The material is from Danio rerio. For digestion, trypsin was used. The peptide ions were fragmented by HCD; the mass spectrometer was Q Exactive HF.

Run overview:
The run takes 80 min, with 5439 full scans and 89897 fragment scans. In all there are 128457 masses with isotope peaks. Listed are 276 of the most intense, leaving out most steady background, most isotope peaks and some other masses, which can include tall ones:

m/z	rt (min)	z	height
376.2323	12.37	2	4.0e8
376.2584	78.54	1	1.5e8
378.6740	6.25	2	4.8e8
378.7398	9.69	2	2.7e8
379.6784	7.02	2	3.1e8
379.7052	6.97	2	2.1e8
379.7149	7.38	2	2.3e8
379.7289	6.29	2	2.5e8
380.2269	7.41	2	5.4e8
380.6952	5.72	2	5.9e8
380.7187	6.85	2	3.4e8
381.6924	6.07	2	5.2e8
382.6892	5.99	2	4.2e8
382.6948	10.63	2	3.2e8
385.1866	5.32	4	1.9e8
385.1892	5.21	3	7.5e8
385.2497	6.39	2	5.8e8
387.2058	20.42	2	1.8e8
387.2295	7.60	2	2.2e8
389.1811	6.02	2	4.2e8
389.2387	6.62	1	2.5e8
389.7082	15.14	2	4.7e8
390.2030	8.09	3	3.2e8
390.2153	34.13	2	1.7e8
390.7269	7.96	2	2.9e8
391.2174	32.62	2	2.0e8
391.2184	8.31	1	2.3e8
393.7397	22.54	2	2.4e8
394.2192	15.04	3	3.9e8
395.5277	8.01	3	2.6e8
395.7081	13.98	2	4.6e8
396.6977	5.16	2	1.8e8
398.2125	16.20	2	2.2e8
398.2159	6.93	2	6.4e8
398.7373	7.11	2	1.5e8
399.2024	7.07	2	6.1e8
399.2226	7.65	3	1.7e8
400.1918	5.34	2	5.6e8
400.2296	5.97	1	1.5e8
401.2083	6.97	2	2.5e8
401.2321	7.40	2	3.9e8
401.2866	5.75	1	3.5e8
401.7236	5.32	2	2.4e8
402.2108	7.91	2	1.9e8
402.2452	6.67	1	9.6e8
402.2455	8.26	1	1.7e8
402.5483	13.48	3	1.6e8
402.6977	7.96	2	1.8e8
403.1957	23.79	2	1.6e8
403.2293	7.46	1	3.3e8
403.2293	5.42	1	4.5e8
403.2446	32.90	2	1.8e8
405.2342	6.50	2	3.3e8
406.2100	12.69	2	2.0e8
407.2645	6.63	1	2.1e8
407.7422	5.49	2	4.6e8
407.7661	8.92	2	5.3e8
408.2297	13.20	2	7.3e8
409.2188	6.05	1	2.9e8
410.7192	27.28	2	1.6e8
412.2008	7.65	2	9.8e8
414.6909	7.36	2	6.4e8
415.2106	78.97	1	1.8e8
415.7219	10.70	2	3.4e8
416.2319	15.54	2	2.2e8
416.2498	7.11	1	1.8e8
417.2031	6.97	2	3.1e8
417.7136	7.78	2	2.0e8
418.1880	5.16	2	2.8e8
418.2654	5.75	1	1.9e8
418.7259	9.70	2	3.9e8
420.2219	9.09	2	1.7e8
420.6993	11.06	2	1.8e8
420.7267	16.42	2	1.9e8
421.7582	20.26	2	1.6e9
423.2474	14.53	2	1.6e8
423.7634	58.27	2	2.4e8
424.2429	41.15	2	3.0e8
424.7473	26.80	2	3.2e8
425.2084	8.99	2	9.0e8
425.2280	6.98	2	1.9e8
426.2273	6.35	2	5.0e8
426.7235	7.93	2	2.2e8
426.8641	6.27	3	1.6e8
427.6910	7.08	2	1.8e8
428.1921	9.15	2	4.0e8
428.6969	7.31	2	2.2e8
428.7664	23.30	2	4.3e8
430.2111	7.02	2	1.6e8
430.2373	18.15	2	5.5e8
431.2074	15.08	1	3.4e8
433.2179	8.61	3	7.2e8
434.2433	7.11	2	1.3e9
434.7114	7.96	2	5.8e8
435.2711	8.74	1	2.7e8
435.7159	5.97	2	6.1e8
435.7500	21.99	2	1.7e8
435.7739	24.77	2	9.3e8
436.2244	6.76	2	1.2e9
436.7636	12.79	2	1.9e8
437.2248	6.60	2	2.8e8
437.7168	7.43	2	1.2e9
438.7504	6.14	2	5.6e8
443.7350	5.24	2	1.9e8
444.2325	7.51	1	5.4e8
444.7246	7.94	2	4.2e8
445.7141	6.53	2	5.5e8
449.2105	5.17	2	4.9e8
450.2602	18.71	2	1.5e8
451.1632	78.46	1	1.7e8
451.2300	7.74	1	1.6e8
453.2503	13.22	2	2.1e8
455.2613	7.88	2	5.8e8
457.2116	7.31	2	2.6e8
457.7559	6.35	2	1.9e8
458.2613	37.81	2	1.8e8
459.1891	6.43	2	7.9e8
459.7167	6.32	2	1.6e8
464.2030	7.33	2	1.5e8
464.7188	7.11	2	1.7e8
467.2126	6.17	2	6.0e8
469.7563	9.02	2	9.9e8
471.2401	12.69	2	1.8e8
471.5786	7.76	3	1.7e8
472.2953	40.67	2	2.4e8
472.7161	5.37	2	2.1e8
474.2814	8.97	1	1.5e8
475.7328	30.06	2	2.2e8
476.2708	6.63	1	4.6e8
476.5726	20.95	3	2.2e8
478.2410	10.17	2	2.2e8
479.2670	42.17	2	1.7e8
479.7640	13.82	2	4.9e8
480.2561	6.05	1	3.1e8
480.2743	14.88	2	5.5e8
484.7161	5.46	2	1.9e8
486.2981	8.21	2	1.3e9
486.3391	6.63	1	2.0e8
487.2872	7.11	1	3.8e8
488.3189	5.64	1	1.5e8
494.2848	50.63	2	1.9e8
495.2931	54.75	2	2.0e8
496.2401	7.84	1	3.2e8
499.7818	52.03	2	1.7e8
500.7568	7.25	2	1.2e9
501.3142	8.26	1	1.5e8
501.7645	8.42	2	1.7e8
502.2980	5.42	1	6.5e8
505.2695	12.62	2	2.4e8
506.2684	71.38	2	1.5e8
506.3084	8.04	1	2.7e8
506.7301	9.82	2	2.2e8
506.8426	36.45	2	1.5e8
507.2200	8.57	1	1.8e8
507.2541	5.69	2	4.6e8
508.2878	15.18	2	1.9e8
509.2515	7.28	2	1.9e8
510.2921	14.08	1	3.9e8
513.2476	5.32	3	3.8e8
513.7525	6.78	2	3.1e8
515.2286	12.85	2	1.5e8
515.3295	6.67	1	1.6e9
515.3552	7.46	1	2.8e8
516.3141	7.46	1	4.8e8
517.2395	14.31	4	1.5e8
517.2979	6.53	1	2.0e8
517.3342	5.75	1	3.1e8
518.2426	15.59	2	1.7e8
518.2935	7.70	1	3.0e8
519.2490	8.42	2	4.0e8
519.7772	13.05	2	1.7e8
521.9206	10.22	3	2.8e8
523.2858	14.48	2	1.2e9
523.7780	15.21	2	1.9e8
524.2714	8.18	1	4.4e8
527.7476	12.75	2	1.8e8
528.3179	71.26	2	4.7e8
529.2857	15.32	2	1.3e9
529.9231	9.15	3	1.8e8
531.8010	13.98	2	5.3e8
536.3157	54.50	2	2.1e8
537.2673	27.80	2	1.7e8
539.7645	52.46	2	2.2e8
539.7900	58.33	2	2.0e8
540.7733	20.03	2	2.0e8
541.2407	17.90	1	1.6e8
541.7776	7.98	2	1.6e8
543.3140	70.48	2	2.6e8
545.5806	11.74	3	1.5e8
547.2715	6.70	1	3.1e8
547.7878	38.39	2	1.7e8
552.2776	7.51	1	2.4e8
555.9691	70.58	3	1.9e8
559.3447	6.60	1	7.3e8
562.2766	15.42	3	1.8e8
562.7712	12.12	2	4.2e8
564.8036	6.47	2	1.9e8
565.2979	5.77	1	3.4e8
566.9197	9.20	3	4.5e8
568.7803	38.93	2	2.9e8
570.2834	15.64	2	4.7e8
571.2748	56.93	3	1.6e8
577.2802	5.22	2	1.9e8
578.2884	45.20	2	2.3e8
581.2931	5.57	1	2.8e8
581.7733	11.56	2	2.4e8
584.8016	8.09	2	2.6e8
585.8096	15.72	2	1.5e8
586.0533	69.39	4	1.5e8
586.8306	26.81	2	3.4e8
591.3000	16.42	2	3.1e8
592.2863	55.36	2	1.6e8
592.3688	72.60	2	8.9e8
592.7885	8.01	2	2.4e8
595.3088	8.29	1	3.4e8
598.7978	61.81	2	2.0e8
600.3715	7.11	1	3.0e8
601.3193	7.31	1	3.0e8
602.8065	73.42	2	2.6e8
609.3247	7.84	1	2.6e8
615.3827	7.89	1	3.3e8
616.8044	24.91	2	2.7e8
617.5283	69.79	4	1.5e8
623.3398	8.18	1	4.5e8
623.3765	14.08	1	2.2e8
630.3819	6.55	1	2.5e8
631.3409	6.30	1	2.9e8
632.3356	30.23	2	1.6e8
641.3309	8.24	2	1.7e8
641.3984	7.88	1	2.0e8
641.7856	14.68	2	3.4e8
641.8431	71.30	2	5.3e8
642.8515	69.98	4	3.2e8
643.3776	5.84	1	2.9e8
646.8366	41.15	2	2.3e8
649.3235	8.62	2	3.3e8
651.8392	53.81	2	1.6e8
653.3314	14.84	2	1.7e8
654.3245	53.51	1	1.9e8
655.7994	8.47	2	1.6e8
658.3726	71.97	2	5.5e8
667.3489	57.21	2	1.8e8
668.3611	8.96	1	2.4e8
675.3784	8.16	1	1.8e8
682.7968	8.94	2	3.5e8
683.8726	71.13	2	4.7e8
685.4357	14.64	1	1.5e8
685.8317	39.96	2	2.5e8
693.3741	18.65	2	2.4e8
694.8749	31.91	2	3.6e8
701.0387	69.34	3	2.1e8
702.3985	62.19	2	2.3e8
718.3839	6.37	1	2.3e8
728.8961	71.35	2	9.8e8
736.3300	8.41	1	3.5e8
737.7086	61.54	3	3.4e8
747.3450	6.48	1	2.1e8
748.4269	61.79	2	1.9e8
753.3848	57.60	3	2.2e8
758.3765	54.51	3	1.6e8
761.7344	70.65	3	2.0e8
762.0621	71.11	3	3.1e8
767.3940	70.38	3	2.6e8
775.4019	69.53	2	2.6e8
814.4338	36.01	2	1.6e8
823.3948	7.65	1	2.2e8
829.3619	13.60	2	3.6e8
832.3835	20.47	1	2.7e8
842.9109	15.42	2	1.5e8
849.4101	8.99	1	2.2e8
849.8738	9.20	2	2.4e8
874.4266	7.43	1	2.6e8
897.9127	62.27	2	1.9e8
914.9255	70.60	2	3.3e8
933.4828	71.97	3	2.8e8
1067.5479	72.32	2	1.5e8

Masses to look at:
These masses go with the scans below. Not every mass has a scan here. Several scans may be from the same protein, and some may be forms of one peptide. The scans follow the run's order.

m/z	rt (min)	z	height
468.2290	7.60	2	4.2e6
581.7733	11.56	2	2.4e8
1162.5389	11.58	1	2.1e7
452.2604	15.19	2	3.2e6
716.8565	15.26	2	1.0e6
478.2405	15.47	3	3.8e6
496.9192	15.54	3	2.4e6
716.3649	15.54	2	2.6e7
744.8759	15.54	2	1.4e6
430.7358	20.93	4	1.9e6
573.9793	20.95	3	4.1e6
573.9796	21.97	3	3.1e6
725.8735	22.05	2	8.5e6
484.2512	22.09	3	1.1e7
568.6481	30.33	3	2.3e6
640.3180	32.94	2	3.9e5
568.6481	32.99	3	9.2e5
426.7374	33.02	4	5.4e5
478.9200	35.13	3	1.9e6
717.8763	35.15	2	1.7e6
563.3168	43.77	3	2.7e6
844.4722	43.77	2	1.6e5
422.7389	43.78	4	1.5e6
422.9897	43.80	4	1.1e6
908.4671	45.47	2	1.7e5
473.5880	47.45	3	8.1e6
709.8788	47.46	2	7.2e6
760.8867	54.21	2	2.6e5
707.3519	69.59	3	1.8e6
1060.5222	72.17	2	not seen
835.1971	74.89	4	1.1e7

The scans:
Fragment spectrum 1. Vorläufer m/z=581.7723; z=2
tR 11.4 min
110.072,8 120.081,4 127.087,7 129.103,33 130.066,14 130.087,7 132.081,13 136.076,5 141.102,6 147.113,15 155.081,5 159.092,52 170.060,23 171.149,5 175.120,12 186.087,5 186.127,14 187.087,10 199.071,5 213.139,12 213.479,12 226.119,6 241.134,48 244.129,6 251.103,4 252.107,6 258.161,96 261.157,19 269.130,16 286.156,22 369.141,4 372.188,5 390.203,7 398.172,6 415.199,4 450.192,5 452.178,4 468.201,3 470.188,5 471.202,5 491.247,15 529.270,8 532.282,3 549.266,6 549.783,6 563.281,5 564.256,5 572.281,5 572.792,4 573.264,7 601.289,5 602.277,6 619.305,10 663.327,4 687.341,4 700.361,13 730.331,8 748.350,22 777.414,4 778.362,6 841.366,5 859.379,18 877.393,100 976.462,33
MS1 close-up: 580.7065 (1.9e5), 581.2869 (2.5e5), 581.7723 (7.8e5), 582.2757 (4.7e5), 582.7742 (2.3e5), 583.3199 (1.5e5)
Ion assignments: 147.113 is y1 +K; 261.157 is y2 +N; 390.203 is y3 +E; 491.247 is y4 +T; 619.305 is y5 +Q; 748.350 is y6 +E; 877.393 is y7 +E; 976.462 is y8 +V; 286.156 is b2 +WV; 415.199 is b3 +E; 129.103 is y1-H2O; 130.087 is y1-NH3; 244.129 is y2-NH3; 372.188 is y3-H2O; 602.277 is y5-NH3; 859.379 is y7-H2O; 258.161 is a2; 573.264 is p-NH3++; 159.092 is imm(W)
Sequence: WVEEQTENK
Assignment confidence: 0.99
Protein: Leukocyte elastase inhibitor isoform X1 (serpinb1, A0AC58I2K6)

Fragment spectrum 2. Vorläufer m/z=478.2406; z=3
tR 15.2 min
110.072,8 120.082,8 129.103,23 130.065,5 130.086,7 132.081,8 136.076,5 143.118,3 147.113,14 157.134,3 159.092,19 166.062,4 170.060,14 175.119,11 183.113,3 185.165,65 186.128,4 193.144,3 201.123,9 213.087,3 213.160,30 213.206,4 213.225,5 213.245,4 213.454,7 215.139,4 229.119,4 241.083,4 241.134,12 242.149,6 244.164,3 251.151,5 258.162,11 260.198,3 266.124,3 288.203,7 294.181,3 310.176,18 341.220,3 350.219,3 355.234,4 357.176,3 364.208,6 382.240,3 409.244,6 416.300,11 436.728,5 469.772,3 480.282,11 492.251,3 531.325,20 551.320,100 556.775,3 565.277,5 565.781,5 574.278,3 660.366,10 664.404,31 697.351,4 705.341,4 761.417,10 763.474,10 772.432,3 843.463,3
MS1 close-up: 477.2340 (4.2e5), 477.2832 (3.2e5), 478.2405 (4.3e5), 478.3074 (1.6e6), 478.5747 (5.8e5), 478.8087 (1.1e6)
Against scan 1, this peptide measures about 270.17 Da heavier. Moved by the same mass: scan 1's y2 to 531.325 (y4 here), y3 to 660.366 (y5 here), y4 to 761.417 (y6 here).
Ion assignments: 175.119 is y1 +R; 288.203 is y2 +I; 416.300 is y3 +K; 531.325 is y4 +N[Deamidated]; 660.366 is y5 +E; 761.417 is y6 +T; 574.278 is y9++ +EEQ; 436.728 is y7-NH3++; 565.277 is y9-H2O++; 258.162 is a2; 159.092 is imm(W); 565.781 is y9-H2O++ isotope
Sequence: WVEEQTEN[Deamidated]KIR
Assignment confidence: 0.99
Protein: Leukocyte elastase inhibitor isoform X1 (serpinb1, A0AC58I2K6)

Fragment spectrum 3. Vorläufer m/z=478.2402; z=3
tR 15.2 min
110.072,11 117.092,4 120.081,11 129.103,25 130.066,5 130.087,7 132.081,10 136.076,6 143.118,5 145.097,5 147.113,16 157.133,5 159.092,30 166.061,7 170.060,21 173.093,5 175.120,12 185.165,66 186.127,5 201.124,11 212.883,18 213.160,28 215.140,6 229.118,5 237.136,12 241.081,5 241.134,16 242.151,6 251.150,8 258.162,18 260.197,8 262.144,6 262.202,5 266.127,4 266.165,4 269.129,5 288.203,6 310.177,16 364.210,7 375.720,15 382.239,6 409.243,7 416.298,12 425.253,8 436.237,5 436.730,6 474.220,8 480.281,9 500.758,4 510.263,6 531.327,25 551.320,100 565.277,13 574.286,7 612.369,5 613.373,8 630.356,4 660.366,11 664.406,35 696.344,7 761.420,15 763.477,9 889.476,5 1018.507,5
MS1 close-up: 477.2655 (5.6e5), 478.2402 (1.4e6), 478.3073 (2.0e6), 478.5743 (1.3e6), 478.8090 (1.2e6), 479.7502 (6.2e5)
Same precursor as scan 2 and at about the same time. Recurring here: that scan's y1, y2, y3, y4, y5, y6 and y9++.
Ion assignments: 175.120 is y1 +R; 288.203 is y2 +I; 416.298 is y3 +K; 531.327 is y4 +N[Deamidated]; 266.165 is y4++; 660.366 is y5 +E; 761.420 is y6 +T; 889.476 is y7 +Q; 1018.507 is y8 +E; 574.286 is y9++ +E; 436.237 is y7-H2O++; 436.730 is y7-NH3++; 500.758 is y8-H2O++; 565.277 is y9-H2O++; 258.162 is a2; 474.220 is int. TEN[Deamidated]K; 159.092 is imm(W)
Sequence: WVEEQTEN[Deamidated]KIR
Assignment confidence: 0.99
Protein: Leukocyte elastase inhibitor isoform X1 (serpinb1, A0AC58I2K6)

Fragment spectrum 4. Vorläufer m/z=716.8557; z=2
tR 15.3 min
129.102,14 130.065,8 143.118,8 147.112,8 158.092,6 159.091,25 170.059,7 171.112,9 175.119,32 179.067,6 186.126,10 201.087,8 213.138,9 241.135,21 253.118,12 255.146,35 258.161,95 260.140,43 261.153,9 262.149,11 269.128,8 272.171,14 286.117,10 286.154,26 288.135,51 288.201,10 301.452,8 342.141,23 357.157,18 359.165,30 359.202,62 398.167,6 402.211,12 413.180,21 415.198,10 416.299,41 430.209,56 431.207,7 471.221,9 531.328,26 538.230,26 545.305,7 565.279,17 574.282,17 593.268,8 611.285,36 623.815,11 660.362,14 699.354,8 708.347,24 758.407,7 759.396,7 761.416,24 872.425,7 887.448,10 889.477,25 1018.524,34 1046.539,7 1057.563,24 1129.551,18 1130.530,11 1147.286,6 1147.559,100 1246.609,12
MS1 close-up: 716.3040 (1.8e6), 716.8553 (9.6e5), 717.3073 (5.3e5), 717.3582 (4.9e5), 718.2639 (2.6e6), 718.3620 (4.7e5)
The same neutral mass as scan 3, at another charge and at about the same time. Shared peaks include scan 3's y2, y3, y4, y5, y6, y7, y8 and y9++.
Ion assignments: 175.119 is y1 +R; 288.201 is y2 +I; 416.299 is y3 +K; 531.328 is y4 +N[Deamidated]; 660.362 is y5 +E; 761.416 is y6 +T; 889.477 is y7 +Q; 1018.524 is y8 +E; 1147.559 is y9 +E; 574.282 is y9++; 1246.609 is y10 +V; 623.815 is y10++; 286.154 is b2 +WV; 415.198 is b3 +E; 158.092 is y1-NH3; 1129.551 is y9-H2O; 1130.530 is y9-NH3; 565.279 is y9-H2O++; 258.161 is a2; 708.347 is p-NH3++; 159.091 is imm(W)
Sequence: WVEEQTEN[Deamidated]KIR
Assignment confidence: 0.99
Protein: Leukocyte elastase inhibitor isoform X1 (serpinb1, A0AC58I2K6)

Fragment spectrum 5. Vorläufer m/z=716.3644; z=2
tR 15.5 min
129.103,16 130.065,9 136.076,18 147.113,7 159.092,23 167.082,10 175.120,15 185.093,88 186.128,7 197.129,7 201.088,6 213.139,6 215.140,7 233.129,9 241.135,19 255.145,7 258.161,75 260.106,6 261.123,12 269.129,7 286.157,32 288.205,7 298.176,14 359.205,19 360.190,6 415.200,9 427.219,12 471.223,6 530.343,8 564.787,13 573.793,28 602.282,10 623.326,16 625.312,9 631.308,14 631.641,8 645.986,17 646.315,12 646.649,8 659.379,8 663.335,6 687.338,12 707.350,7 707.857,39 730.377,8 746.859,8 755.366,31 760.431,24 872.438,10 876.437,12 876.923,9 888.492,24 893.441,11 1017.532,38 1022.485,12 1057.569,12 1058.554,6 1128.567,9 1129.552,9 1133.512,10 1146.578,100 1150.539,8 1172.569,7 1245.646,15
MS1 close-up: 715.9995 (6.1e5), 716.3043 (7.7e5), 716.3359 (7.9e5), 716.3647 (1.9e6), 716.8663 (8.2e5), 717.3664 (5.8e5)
Compared with scan 4, the neutral mass is about 0.98 Da lighter. Shared peaks include that scan's b2, b3, y1 and y2. Shifted by that mass: that scan's y4 to 530.343, y5 to 659.379, y6 to 760.431, y7 to 888.492, y8 to 1017.532.
Ion assignments: 175.120 is y1 +R; 288.205 is y2 +I; 530.343 is y4 +NK; 659.379 is y5 +E; 760.431 is y6 +T; 888.492 is y7 +Q; 1017.532 is y8 +E; 1146.578 is y9 +E; 573.793 is y9++; 1245.646 is y10 +V; 623.326 is y10++; 286.157 is b2 +WV; 415.200 is b3 +E; 1128.567 is y9-H2O; 1129.552 is y9-NH3; 564.787 is y9-H2O++; 258.161 is a2; 707.857 is p-NH3++; 159.092 is imm(W)
Sequence: WVEEQTENKIR
Assignment confidence: 0.99
Protein: Leukocyte elastase inhibitor isoform X1 (serpinb1, A0AC58I2K6)

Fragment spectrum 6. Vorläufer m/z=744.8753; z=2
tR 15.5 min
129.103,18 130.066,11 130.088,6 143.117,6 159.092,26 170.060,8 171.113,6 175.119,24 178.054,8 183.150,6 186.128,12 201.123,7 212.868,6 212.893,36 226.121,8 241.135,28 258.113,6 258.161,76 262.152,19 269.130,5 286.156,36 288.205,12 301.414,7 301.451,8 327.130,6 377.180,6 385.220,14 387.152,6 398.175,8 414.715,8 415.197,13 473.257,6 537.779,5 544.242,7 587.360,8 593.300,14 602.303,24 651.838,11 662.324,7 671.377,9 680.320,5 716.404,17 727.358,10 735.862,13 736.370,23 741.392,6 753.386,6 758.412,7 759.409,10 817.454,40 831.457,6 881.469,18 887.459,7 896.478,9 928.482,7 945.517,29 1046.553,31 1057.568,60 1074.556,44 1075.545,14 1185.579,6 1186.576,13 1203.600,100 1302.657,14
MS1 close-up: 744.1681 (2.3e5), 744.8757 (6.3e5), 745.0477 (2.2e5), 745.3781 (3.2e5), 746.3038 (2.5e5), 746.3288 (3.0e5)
Compared with scan 5, this peptide measures about 57.02 Da heavier. Recurring here: that scan's b2, b3, y1 and y2. Moved by the same mass: scan 5's y4 to 587.360, y5 to 716.404, y6 to 817.454, y7 to 945.517, y8 to 1074.556.
Ion assignments: 175.119 is y1 +R; 288.205 is y2 +I; 587.360 is y4 +NK[Carbamidomethyl]; 716.404 is y5 +E; 817.454 is y6 +T; 945.517 is y7 +Q; 473.257 is y7++; 1074.556 is y8 +E; 537.779 is y8++; 1203.600 is y9 +E; 602.303 is y9++; 1302.657 is y10 +V; 651.838 is y10++; 286.156 is b2 +WV; 415.197 is b3 +E; 544.242 is b4 +E; 928.482 is y7-NH3; 1185.579 is y9-H2O; 1186.576 is y9-NH3; 593.300 is y9-H2O++; 258.161 is a2; 735.862 is p-H2O++; 736.370 is p-NH3++; 387.152 is int. EEQ; 159.092 is imm(W)
Sequence: WVEEQTENK[Carbamidomethyl]IR
Assignment confidence: 0.70
Alternatives: something unlisted (confidence 0.30)
Protein: Leukocyte elastase inhibitor isoform X1 (serpinb1, A0AC58I2K6), if the peptide is right

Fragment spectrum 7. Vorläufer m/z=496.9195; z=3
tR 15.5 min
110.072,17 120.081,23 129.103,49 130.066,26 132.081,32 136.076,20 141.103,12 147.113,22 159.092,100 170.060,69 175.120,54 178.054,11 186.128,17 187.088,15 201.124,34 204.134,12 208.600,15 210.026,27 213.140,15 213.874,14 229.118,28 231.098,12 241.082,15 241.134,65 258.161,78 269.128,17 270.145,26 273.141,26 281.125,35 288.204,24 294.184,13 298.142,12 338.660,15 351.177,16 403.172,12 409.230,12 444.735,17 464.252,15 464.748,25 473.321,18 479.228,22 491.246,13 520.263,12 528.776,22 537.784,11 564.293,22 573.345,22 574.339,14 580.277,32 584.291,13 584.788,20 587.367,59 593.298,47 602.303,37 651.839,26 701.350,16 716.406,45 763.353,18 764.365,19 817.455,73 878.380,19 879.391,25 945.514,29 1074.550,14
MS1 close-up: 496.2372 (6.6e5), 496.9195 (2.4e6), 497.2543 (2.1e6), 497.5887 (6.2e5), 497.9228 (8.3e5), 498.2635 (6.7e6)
Compared with scan 5, the neutral mass is about 57.02 Da heavier. The peaks in common include that scan's y1 and y2. Shifted by that mass: scan 5's y4 to 587.367, y5 to 716.406, y6 to 817.455, y7 to 945.514, y8 to 1074.550.
Ion assignments: 175.120 is y1 +R; 288.204 is y2 +I; 473.321 is y3 +K[Carbamidomethyl]; 587.367 is y4 +N; 294.184 is y4++; 716.406 is y5 +E; 817.455 is y6 +T; 409.230 is y6++; 945.514 is y7 +Q; 1074.550 is y8 +E; 537.784 is y8++; 602.303 is y9++ +E; 651.839 is y10++ +V; 464.252 is y7-H2O++; 464.748 is y7-NH3++; 528.776 is y8-H2O++; 593.298 is y9-H2O++; 258.161 is a2; 491.246 is p-NH3+++; 201.124 is int. VE-CO; 229.118 is int. VE; 231.098 is int. TE; 159.092 is imm(W)
Sequence: WVEEQTENK[Carbamidomethyl]IR
Assignment confidence: 0.90
Protein: Leukocyte elastase inhibitor isoform X1 (serpinb1, A0AC58I2K6)

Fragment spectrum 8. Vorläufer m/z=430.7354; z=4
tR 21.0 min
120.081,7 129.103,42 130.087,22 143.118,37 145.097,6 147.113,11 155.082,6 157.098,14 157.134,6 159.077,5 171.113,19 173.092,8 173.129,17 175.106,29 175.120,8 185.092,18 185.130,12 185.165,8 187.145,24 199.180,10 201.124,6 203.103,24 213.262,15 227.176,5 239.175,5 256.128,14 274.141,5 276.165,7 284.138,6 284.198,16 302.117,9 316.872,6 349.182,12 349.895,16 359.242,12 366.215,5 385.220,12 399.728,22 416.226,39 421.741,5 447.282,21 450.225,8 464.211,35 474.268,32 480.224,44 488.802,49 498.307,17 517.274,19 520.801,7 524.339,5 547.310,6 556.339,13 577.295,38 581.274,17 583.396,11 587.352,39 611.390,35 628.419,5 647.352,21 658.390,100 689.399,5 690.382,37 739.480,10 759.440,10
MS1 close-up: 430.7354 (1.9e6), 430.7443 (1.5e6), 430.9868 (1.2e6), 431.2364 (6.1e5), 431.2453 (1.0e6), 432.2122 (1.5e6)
Ion assignments: 175.120 is y1 +R; 276.165 is y2 +T; 480.224 is y4 +GM[Oxidation]; 581.274 is y5 +T; 385.220 is b3 +IRD; 498.307 is b4 +L; 611.390 is b5 +L; 739.480 is b6 +K; 447.282 is b8++ +PG; 520.801 is b9++ +M[Oxidation]; 203.103 is y3-H2O++; 416.226 is y4-CH4SO; 517.274 is y5-CH4SO; 583.396 is a5
Sequence: IRDLLKPGM[Oxidation]VTGM[Oxidation]TR
Assignment confidence: 0.99
Protein: Leukocyte elastase inhibitor isoform X1 (serpinb1, A0AC58I2K6)

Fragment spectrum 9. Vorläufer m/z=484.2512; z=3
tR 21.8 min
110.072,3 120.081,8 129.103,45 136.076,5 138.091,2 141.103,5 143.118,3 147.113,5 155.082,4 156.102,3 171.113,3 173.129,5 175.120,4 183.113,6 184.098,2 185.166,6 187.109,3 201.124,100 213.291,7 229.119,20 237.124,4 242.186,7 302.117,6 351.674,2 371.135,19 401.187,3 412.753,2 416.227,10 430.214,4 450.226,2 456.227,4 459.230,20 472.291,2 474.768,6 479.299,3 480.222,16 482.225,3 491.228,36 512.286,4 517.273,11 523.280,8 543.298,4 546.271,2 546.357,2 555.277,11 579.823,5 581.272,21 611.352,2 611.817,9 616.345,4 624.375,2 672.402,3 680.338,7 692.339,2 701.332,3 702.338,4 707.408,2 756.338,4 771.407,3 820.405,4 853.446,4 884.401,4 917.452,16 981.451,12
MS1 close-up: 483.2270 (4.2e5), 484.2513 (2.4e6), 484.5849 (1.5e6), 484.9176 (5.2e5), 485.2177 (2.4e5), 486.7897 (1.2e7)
Compared with scan 8, this peptide measures about 269.18 Da lighter. The peaks in common include scan 8's y1, y4 and y5. Shifted by that mass: that scan's b4 to 229.119 (b2 here).
Ion assignments: 175.120 is y1 +R; 480.222 is y4 +GM[Oxidation]T; 581.272 is y5 +T; 680.338 is y6 +V; 884.401 is y8 +GM[Oxidation]; 981.451 is y9 +P; 491.228 is y9++; 555.277 is y10++ +K; 611.817 is y11++ +L; 229.119 is b2 +DL; 624.375 is b6; 771.407 is b7 +M[Oxidation]; 416.227 is y4-CH4SO; 517.273 is y5-CH4SO; 616.345 is y6-CH4SO; 820.405 is y8-CH4SO; 917.452 is y9-CH4SO; 459.230 is y9-CH4SO++; 482.225 is y9-H2O++; 523.280 is y10-CH4SO++; 546.271 is y10-H2O++; 579.823 is y11-CH4SO++; 707.408 is b7-CH4SO; 853.446 is b8-NH3; 201.124 is a2; 155.082 is int. PG; 242.186 is int. LK; 302.117 is int. PGM[Oxidation]; 401.187 is int. PGM[Oxidation]V; 430.214 is int. KPGM[Oxidation]
Sequence: DLLKPGM[Oxidation]VTGM[Oxidation]TR
Assignment confidence: 0.99
Protein: Leukocyte elastase inhibitor isoform X1 (serpinb1, A0AC58I2K6)

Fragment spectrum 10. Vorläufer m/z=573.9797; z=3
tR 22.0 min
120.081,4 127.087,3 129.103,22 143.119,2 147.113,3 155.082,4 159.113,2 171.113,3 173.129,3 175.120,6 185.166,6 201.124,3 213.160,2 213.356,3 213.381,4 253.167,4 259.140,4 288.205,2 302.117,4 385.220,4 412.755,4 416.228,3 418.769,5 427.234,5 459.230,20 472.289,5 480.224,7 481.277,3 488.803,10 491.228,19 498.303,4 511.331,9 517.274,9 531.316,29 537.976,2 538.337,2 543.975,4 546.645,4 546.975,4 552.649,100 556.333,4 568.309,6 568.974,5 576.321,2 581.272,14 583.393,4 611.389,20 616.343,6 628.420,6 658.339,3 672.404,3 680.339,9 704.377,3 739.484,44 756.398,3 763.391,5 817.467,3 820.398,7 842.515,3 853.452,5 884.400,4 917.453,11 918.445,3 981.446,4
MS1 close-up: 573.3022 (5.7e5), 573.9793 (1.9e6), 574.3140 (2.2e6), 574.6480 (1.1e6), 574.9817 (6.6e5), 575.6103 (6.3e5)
Same neutral mass as scan 8, in a different charge state. Shared peaks include scan 8's b3, b4, b5, b6, y1, y4 and y5.
Ion assignments: 175.120 is y1 +R; 480.224 is y4 +GM[Oxidation]T; 581.272 is y5 +T; 680.339 is y6 +V; 884.400 is y8 +GM[Oxidation]; 981.446 is y9 +P; 491.228 is y9++; 385.220 is b3 +IRD; 498.303 is b4 +L; 611.389 is b5 +L; 739.484 is b6 +K; 418.769 is b7++ +P; 259.140 is y2-NH3; 416.228 is y4-CH4SO; 517.274 is y5-CH4SO; 616.343 is y6-CH4SO; 820.398 is y8-CH4SO; 917.453 is y9-CH4SO; 459.230 is y9-CH4SO++; 253.167 is b2-NH3; 127.087 is b2-NH3++; 481.277 is b4-NH3; 583.393 is a5; 552.649 is p-CH4SO+++; 568.309 is p-NH3+++; 302.117 is int. PGM[Oxidation]
Sequence: IRDLLKPGM[Oxidation]VTGM[Oxidation]TR
Assignment confidence: 0.99
Protein: Leukocyte elastase inhibitor isoform X1 (serpinb1, A0AC58I2K6)

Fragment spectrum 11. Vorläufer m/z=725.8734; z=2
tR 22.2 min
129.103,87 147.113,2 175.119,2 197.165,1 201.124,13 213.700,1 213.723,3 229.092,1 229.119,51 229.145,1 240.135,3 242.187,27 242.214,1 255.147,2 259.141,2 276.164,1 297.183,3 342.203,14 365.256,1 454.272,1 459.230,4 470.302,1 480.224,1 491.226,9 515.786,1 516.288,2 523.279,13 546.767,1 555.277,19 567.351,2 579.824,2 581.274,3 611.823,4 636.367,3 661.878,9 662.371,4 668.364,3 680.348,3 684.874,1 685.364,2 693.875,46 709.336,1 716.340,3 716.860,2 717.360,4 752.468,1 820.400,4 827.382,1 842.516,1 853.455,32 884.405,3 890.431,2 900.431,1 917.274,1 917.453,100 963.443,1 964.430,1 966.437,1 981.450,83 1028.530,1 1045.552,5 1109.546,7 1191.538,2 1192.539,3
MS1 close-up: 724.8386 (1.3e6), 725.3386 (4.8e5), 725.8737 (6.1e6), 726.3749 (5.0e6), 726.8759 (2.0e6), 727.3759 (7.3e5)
Same neutral mass as scan 9, at another charge and at about the same time. Recurring here: that scan's y4, y5, y6, y8, y9, y9++, y10++ and y11++.
Ion assignments: 175.119 is y1 +R; 276.164 is y2 +T; 480.224 is y4 +GM[Oxidation]; 581.274 is y5 +T; 680.348 is y6 +V; 827.382 is y7 +M[Oxidation]; 884.405 is y8 +G; 981.450 is y9 +P; 491.226 is y9++; 1109.546 is y10 +K; 555.277 is y10++; 611.823 is y11++ +L; 668.364 is y12++ +L; 229.119 is b2 +DL; 342.203 is b3 +L; 470.302 is b4 +K; 567.351 is b5 +P; 1028.530 is b10; 259.141 is y2-NH3; 820.400 is y8-CH4SO; 917.453 is y9-CH4SO; 963.443 is y9-H2O; 964.430 is y9-NH3; 459.230 is y9-CH4SO++; 1045.552 is y10-CH4SO; 523.279 is y10-CH4SO++; 546.767 is y10-NH3++; 579.824 is y11-CH4SO++; 636.367 is y12-CH4SO++; 853.455 is b8-NH3; 201.124 is a2; 693.875 is p-CH4SO++; 716.860 is p-H2O++; 717.360 is p-NH3++; 242.187 is int. LK
Sequence: DLLKPGM[Oxidation]VTGM[Oxidation]TR
Assignment confidence: 0.99
Protein: Leukocyte elastase inhibitor isoform X1 (serpinb1, A0AC58I2K6)

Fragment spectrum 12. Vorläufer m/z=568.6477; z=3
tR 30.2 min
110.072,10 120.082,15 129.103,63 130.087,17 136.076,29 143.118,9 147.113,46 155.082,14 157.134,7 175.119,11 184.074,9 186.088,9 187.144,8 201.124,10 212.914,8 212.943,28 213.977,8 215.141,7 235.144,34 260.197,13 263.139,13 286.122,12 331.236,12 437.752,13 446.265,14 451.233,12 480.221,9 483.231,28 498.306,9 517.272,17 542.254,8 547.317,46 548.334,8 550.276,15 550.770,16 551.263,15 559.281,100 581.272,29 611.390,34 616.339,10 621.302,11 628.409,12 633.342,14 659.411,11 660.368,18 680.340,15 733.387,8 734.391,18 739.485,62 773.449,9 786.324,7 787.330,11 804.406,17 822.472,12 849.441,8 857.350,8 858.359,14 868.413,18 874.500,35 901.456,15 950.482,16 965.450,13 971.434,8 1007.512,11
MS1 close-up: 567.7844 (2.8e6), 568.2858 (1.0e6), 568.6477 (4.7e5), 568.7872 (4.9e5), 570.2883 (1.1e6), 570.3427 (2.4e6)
Against scan 8, this peptide measures about 15.99 Da lighter. Recurring here: scan 8's b4, b5, b6, y1, y4 and y5.
Ion assignments: 175.119 is y1 +R; 480.221 is y4 +GM[Oxidation]T; 581.272 is y5 +T; 680.340 is y6 +V; 868.413 is y8 +GM; 965.450 is y9 +P; 483.231 is y9++; 660.368 is y12++ +LLK; 498.306 is b4; 611.390 is b5 +L; 739.485 is b6 +K; 517.272 is y5-CH4SO; 616.339 is y6-CH4SO; 804.406 is y8-CH4SO; 901.456 is y9-CH4SO; 451.233 is y9-CH4SO++; 547.317 is p-CH4SO+++; 286.122 is int. PGM
Sequence: IRDLLKPGMVTGM[Oxidation]TR
Assignment confidence: 0.99
Protein: Leukocyte elastase inhibitor isoform X1 (serpinb1, A0AC58I2K6)

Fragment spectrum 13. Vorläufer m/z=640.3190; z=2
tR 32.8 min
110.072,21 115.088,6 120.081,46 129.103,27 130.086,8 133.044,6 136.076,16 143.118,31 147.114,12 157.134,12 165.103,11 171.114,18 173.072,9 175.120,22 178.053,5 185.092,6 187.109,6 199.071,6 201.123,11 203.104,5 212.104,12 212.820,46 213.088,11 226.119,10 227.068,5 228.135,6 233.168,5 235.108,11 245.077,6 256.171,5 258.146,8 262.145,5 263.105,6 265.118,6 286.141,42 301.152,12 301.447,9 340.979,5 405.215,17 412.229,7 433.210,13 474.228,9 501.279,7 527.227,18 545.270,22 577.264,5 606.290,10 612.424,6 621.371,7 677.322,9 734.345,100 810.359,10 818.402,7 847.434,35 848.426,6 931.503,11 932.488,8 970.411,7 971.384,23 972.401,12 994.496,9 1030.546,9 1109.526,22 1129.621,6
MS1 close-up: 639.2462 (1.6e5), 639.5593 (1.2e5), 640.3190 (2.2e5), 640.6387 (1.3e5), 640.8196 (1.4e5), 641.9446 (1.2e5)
Ion assignments: 175.120 is y1 +R; 606.290 is y5; 677.322 is y6 +A; 734.345 is y7 +G; 847.434 is y8 +I; 994.496 is y9 +F; 1109.526 is y10 +D; 171.114 is b2 +AV; 286.141 is b3 +D; 433.210 is b4 +F; 143.118 is a2; 258.146 is a3; 405.215 is a4; 235.108 is int. DF-CO; 263.105 is int. DF; 120.081 is imm(F)
Sequence: AVDFIGASEQSR
Assignment confidence: 0.99
Protein: Leukocyte elastase inhibitor isoform X1 (serpinb1, A0AC58I2K6)

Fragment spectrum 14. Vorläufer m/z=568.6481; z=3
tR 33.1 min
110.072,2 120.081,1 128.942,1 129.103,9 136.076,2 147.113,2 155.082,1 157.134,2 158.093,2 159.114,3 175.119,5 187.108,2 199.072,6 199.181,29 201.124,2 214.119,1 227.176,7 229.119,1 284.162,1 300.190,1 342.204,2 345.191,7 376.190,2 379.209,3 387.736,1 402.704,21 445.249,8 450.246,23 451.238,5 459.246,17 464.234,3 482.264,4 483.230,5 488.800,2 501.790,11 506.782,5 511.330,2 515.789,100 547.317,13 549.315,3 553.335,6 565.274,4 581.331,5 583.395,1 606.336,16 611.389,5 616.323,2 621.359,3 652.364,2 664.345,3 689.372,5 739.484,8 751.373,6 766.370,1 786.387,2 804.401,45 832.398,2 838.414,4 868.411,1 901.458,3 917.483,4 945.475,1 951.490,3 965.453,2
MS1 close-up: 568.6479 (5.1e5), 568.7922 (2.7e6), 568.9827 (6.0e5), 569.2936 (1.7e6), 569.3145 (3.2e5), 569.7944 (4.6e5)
Same precursor as scan 12, but 3 min later. A modification may sit on another residue here, which would move the fragments between the two sites. Recurring here: scan 12's b5, b6, y1, y8, y9 and y9++.
Ion assignments: 175.119 is y1 +R; 464.234 is y4 +GMT; 565.274 is y5 +T; 664.345 is y6 +V; 868.411 is y8 +GM[Oxidation]; 965.453 is y9 +P; 483.230 is y9++; 611.389 is b5; 739.484 is b6 +K; 158.093 is y1-NH3; 804.401 is y8-CH4SO; 901.458 is y9-CH4SO; 583.395 is a5; 547.317 is p-CH4SO+++
Sequence: IRDLLKPGM[Oxidation]VTGMTR
Assignment confidence: 0.90
Protein: Leukocyte elastase inhibitor isoform X1 (serpinb1, A0AC58I2K6)

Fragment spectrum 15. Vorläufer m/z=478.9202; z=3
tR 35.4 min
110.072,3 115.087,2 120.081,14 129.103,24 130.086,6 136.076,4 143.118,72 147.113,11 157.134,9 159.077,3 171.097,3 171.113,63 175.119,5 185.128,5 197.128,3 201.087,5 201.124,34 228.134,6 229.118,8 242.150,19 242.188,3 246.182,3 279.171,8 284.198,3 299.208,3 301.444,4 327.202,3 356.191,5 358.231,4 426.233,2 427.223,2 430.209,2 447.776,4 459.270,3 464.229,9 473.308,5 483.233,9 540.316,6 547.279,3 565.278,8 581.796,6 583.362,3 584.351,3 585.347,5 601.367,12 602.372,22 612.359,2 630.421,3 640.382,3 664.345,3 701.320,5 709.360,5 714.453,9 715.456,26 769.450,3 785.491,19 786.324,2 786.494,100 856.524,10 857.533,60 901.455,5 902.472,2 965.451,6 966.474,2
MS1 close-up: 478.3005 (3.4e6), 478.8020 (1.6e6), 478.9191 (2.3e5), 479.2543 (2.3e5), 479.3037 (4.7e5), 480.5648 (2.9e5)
Against scan 9, this peptide measures about 15.99 Da lighter. Shared peaks include scan 9's b2 and y1. Moved by the same mass, divided by the ion's charge: that scan's y4 to 464.229, y5 to 565.278, y6 to 664.345, y9 to 965.451, y9++ to 483.233.
Ion assignments: 175.119 is y1 +R; 464.229 is y4 +GMT; 565.278 is y5 +T; 664.345 is y6 +V; 965.451 is y9 +PGM[Oxidation]; 483.233 is y9++; 547.279 is y10++ +K; 229.118 is b2 +DL; 901.455 is y9-CH4SO; 201.124 is a2
Sequence: DLLKPGM[Oxidation]VTGMTR
Assignment confidence: 0.90
Protein: Leukocyte elastase inhibitor isoform X1 (serpinb1, A0AC58I2K6)
Apparently also in the isolation window: VAALQNLVK [z=2] - 147.113 is y1; 171.113 is b2; 242.150 is b3; 246.182 is y2; 473.308 is y4; 601.367 is y5; 714.453 is y6; 785.491 is y7; 856.524 is y8

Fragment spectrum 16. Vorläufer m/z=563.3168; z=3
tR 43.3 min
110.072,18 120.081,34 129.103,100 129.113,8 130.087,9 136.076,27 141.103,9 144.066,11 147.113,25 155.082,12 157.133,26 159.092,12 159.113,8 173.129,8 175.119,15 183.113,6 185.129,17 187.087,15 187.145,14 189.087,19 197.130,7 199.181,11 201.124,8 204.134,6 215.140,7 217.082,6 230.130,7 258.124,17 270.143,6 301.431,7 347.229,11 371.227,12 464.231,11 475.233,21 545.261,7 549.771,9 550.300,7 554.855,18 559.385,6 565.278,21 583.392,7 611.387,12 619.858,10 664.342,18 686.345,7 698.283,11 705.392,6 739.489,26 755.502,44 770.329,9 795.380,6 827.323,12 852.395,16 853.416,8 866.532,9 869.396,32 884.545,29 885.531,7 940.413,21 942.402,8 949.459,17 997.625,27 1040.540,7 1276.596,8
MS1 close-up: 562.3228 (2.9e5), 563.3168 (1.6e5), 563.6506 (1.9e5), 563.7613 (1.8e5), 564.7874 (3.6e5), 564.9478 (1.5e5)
Compared with scan 12, this peptide measures about 15.99 Da lighter. The peaks in common include scan 12's b5, b6 and y1. Shifted by that mass, divided by the ion's charge: scan 12's y4 to 464.231, y5 to 565.278, y6 to 664.342, y9 to 949.459, y9++ to 475.233.
Ion assignments: 175.119 is y1 +R; 464.231 is y4 +GMT; 565.278 is y5 +T; 664.342 is y6 +V; 795.380 is y7 +M; 852.395 is y8 +G; 949.459 is y9 +P; 475.233 is y9++; 611.387 is b5; 739.489 is b6 +K; 583.392 is a5; 129.113 is imm(R)
Sequence: IRDLLKPGMVTGMTR
Assignment confidence: 0.99
Protein: Leukocyte elastase inhibitor isoform X1 (serpinb1, A0AC58I2K6)

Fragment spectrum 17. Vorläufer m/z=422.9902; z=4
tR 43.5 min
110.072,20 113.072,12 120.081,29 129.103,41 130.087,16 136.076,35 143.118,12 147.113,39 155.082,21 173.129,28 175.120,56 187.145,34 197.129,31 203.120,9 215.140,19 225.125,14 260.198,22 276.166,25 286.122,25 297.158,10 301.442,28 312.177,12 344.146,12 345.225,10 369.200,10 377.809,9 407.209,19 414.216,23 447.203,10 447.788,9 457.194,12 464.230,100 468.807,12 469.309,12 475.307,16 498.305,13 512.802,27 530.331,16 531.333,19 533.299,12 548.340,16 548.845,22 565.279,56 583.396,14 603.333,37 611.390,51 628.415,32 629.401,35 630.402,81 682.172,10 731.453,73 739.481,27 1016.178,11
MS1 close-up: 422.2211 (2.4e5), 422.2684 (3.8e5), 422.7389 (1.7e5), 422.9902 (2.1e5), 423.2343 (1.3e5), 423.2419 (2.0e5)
Ion assignments: 175.120 is y1 +R; 276.166 is y2 +T; 407.209 is y3 +M; 464.230 is y4 +G; 565.279 is y5 +T; 498.305 is b4; 611.390 is b5 +L; 739.481 is b6 +K; 512.802 is b9++ +PGM; 447.203 is y4-NH3; 583.396 is a5; 286.122 is int. PGM; 414.216 is int. KPGM
Sequence: IRDLLKPGMVTGMTR picked at isotope +1
Assignment confidence: 0.99
Protein: Leukocyte elastase inhibitor isoform X1 (serpinb1, A0AC58I2K6)

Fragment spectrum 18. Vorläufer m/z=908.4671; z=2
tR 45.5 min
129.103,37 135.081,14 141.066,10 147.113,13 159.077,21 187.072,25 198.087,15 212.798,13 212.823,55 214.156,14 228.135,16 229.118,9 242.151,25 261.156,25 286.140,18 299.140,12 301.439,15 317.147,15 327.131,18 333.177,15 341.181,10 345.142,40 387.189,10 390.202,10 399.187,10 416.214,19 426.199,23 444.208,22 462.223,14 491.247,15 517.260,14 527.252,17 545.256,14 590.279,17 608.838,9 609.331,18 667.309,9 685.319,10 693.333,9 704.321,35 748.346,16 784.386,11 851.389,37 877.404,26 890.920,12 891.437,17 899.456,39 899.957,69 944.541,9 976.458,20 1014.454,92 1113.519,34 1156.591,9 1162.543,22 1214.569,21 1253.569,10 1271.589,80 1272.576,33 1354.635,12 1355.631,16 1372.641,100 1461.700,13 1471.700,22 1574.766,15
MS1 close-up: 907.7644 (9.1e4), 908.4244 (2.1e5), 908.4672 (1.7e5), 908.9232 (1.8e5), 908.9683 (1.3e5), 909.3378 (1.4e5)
Relative to scan 1, this peptide measures about 653.39 Da heavier. The peaks in common include that scan's y1, y2, y3, y4, y6, y7 and y8.
Ion assignments: 147.113 is y1 +K; 261.156 is y2 +N; 390.202 is y3 +E; 491.247 is y4 +T; 748.346 is y6 +EQ; 877.404 is y7 +E; 976.458 is y8 +V; 1162.543 is y9 +W; 1461.700 is y11 +NK[Carbamidomethyl]; 1574.766 is y12 +I; 242.151 is b2 +QL; 129.103 is y1-H2O; 214.156 is a2; 899.456 is p-H2O++; 899.957 is p-NH3++; 327.131 is int. TEN-H2O; 345.142 is int. TEN
Sequence: QLINK[Carbamidomethyl]WVEEQTENK
Assignment confidence: 0.75
Alternatives: something unlisted (confidence 0.25)
Protein: Leukocyte elastase inhibitor isoform X1 (serpinb1, A0AC58I2K6), if the peptide is right

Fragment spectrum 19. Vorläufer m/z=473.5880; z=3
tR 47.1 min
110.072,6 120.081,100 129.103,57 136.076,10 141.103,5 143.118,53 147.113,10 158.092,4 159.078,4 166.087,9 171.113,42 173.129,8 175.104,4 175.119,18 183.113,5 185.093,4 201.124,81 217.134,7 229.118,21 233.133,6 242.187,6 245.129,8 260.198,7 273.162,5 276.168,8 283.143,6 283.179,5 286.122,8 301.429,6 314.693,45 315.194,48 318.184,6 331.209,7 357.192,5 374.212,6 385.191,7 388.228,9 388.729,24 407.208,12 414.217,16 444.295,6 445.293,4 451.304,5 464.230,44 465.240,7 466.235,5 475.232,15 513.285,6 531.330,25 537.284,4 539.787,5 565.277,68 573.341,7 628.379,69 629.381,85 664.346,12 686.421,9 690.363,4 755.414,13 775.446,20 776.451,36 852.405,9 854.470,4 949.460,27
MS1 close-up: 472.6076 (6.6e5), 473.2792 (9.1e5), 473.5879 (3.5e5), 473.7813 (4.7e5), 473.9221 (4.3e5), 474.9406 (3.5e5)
Against scan 15, this peptide measures about 16.00 Da lighter. Recurring here: scan 15's b2, y1, y4, y5 and y6. Moved by the same mass, divided by the ion's charge: scan 15's y9 to 949.460, y9++ to 475.232.
Ion assignments: 175.119 is y1 +R; 276.168 is y2 +T; 407.208 is y3 +M; 464.230 is y4 +G; 565.277 is y5 +T; 283.143 is y5++; 664.346 is y6 +V; 852.405 is y8 +GM; 949.460 is y9 +P; 475.232 is y9++; 229.118 is b2 +DL; 755.414 is b7; 158.092 is y1-NH3; 201.124 is a2; 283.179 is int. KPG; 286.122 is int. PGM; 385.191 is int. PGMV; 414.217 is int. KPGM
Sequence: DLLKPGMVTGMTR
Assignment confidence: 0.99
Protein: Leukocyte elastase inhibitor isoform X1 (serpinb1, A0AC58I2K6)

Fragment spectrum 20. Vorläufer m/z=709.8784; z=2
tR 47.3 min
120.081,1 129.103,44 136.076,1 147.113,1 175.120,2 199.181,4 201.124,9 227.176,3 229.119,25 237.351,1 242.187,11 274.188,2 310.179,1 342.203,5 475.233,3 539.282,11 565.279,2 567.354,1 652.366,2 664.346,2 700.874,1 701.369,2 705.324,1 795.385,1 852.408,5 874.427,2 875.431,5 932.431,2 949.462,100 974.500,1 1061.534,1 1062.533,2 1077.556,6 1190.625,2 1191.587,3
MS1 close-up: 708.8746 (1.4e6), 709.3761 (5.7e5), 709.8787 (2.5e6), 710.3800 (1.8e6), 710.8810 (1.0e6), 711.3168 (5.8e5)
Same neutral mass as scan 19, at another charge and at about the same time. Shared peaks include that scan's b2, y1, y5, y6, y8, y9 and y9++.
Ion assignments: 175.120 is y1 +R; 565.279 is y5; 664.346 is y6 +V; 795.385 is y7 +M; 852.408 is y8 +G; 949.462 is y9 +P; 475.233 is y9++; 1077.556 is y10 +K; 539.282 is y10++; 652.366 is y12++ +LL; 229.119 is b2 +DL; 342.203 is b3 +L; 567.354 is b5 +KP; 932.431 is y9-NH3; 201.124 is a2; 700.874 is p-H2O++; 701.369 is p-NH3++; 199.181 is int. LL-CO; 227.176 is int. LL; 242.187 is int. LK
Sequence: DLLKPGMVTGMTR
Assignment confidence: 0.99
Protein: Leukocyte elastase inhibitor isoform X1 (serpinb1, A0AC58I2K6)

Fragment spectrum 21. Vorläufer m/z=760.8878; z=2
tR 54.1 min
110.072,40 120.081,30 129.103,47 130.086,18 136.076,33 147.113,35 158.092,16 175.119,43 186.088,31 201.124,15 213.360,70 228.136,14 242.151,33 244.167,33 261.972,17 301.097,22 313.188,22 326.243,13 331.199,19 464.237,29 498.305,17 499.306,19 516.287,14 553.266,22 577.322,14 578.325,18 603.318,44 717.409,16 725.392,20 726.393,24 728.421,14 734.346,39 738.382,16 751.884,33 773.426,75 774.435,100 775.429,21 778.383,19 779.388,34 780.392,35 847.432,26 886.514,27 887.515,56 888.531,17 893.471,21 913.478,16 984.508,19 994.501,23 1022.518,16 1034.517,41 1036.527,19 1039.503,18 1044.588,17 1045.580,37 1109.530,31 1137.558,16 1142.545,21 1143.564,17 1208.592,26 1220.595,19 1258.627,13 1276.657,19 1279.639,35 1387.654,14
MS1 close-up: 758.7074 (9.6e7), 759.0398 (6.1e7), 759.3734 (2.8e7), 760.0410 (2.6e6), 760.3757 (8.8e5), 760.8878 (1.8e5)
Against scan 13, this peptide measures about 241.14 Da heavier. The peaks in common include scan 13's y1, y7, y8, y9 and y10.
Ion assignments: 175.119 is y1 +R; 734.346 is y7; 847.432 is y8 +I; 994.501 is y9 +F; 1109.530 is y10 +D; 1208.592 is y11 +V; 1279.639 is y12 +A; 242.151 is b2 +LQ; 313.188 is b3 +A; 158.092 is y1-NH3; 984.508 is b10-H2O; 751.884 is p-H2O++; 120.081 is imm(F)
Sequence: LQAVDFIGASEQSR
Assignment confidence: 0.99
Protein: Leukocyte elastase inhibitor isoform X1 (serpinb1, A0AC58I2K6)

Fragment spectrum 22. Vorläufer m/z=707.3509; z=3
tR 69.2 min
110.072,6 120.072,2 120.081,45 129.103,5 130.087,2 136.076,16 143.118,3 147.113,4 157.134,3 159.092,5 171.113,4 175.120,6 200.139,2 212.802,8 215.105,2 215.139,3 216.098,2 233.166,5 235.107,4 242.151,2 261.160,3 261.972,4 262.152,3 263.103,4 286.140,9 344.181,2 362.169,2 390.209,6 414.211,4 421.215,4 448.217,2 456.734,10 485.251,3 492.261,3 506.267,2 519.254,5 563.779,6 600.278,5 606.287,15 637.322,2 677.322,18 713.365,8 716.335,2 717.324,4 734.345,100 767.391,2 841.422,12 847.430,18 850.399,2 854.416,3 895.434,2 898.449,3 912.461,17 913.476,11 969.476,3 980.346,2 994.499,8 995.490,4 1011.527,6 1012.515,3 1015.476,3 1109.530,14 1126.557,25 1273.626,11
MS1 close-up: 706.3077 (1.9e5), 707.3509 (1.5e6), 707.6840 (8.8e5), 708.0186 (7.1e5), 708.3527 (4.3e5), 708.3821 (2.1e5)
Compared with scan 21, the neutral mass is about 599.27 Da heavier. Shared peaks include scan 21's y1, y7, y8, y9 and y10. Moved by the same mass: scan 21's b2 to 841.422 (b7 here), b3 to 912.461 (b8 here).
Ion assignments: 175.120 is y1 +R; 262.152 is y2 +S; 390.209 is y3 +Q; 519.254 is y4 +E; 606.287 is y5 +S; 677.322 is y6 +A; 734.345 is y7 +G; 847.430 is y8 +I; 994.499 is y9 +F; 1109.530 is y10 +D; 414.211 is b3 +LYH; 485.251 is b4 +A; 600.278 is b5 +D; 713.365 is b6 +L; 841.422 is b7 +Q; 421.215 is b7++; 912.461 is b8 +A; 456.734 is b8++; 1011.527 is b9 +V; 506.267 is b9++; 1126.557 is b10 +D; 563.779 is b10++; 1273.626 is b11 +F; 637.322 is b11++; 716.335 is y7-H2O; 717.324 is y7-NH3; 895.434 is b8-NH3; 448.217 is b8-NH3++; 143.118 is int. AV-CO; 171.113 is int. AV; 215.105 is int. VD; 216.098 is int. QS; 233.166 is int. FI-CO; 235.107 is int. DF-CO; 242.151 is int. LQ; 261.160 is int. FI; 263.103 is int. DF; 286.140 is int. AVD; 362.169 is int. VDF; 110.072 is imm(H); 120.081 is imm(F); 136.076 is imm(Y)
Sequence: LYHADLQAVDFIGASEQSR
Assignment confidence: 0.99
Protein: Leukocyte elastase inhibitor isoform X1 (serpinb1, A0AC58I2K6)

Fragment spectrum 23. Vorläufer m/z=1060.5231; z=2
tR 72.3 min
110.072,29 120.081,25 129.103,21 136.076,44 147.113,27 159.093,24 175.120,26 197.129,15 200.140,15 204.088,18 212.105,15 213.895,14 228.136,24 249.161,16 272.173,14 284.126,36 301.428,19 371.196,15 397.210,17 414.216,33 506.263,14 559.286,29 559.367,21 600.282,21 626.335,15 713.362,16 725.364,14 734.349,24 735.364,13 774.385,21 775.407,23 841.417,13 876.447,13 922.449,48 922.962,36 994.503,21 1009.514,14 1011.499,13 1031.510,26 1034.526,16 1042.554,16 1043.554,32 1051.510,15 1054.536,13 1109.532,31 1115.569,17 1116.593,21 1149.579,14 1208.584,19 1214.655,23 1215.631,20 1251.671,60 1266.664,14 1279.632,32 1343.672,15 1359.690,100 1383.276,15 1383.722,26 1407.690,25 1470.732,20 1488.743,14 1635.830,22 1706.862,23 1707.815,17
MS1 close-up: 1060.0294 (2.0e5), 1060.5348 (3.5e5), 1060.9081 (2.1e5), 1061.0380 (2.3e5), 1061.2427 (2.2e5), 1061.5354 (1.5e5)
Same neutral mass as scan 22, in a different charge state, but 3 min later. Recurring here: that scan's b5, b6, b7, b9++, y1, y7, y9 and y10.
Ion assignments: 175.120 is y1 +R; 734.349 is y7; 994.503 is y9 +FI; 1109.532 is y10 +D; 1208.584 is y11 +V; 1279.632 is y12 +A; 1407.690 is y13 +Q; 1635.830 is y15 +DL; 1706.862 is y16 +A; 922.449 is y17++ +H; 414.216 is b3 +LYH; 600.282 is b5 +AD; 713.362 is b6 +L; 841.417 is b7 +Q; 506.263 is b9++ +AV; 249.161 is a2; 1051.510 is p-H2O++; 110.072 is imm(H); 120.081 is imm(F); 136.076 is imm(Y)
Sequence: LYHADLQAVDFIGASEQSR
Assignment confidence: 0.99
Protein: Leukocyte elastase inhibitor isoform X1 (serpinb1, A0AC58I2K6)

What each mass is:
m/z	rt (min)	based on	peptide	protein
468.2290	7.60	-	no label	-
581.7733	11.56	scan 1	WVEEQTENK	serpinb1
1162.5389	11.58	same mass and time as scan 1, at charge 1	WVEEQTENK	serpinb1
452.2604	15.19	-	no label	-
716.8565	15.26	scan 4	WVEEQTEN[Deamidated]KIR	serpinb1
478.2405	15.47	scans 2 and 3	WVEEQTEN[Deamidated]KIR	serpinb1
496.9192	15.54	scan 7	WVEEQTENK[Carbamidomethyl]IR	serpinb1
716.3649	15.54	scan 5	WVEEQTENKIR	serpinb1
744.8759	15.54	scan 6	WVEEQTENK[Carbamidomethyl]IR (uncertain)	serpinb1, if the peptide is right
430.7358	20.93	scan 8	IRDLLKPGM[Oxidation]VTGM[Oxidation]TR	serpinb1
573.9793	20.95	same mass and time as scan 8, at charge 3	IRDLLKPGM[Oxidation]VTGM[Oxidation]TR	serpinb1
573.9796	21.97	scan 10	IRDLLKPGM[Oxidation]VTGM[Oxidation]TR	serpinb1
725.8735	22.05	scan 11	DLLKPGM[Oxidation]VTGM[Oxidation]TR	serpinb1
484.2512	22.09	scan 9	DLLKPGM[Oxidation]VTGM[Oxidation]TR	serpinb1
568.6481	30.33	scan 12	IRDLLKPGMVTGM[Oxidation]TR	serpinb1
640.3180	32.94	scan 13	AVDFIGASEQSR	serpinb1
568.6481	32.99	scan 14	IRDLLKPGM[Oxidation]VTGMTR	serpinb1
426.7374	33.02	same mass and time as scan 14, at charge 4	IRDLLKPGM[Oxidation]VTGMTR	serpinb1
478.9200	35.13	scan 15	DLLKPGM[Oxidation]VTGMTR	serpinb1
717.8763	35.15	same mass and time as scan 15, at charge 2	DLLKPGM[Oxidation]VTGMTR	serpinb1
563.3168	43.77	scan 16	IRDLLKPGMVTGMTR	serpinb1
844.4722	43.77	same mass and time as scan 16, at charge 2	IRDLLKPGMVTGMTR	serpinb1
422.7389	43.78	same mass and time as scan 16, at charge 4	IRDLLKPGMVTGMTR	serpinb1
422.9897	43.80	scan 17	IRDLLKPGMVTGMTR picked at isotope +1	serpinb1
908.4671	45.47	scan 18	QLINK[Carbamidomethyl]WVEEQTENK (uncertain)	serpinb1, if the peptide is right
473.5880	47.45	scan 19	DLLKPGMVTGMTR	serpinb1
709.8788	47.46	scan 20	DLLKPGMVTGMTR	serpinb1
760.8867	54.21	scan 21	LQAVDFIGASEQSR	serpinb1
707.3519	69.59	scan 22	LYHADLQAVDFIGASEQSR	serpinb1
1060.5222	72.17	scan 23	LYHADLQAVDFIGASEQSR	serpinb1
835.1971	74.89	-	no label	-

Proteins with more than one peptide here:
- Scans 1, 2, 3, 4, 5, 7, 8, 9, 10, 11, 12, 13, 14, 15, 16, 17, 19, 20, 21, 22 and 23: 7 peptides of Leukocyte elastase inhibitor isoform X1 (serpinb1, A0AC58I2K6). These scans cover residues 111-129 and 135-158 of its 380 residues. Scans 6 and 18 may belong here too.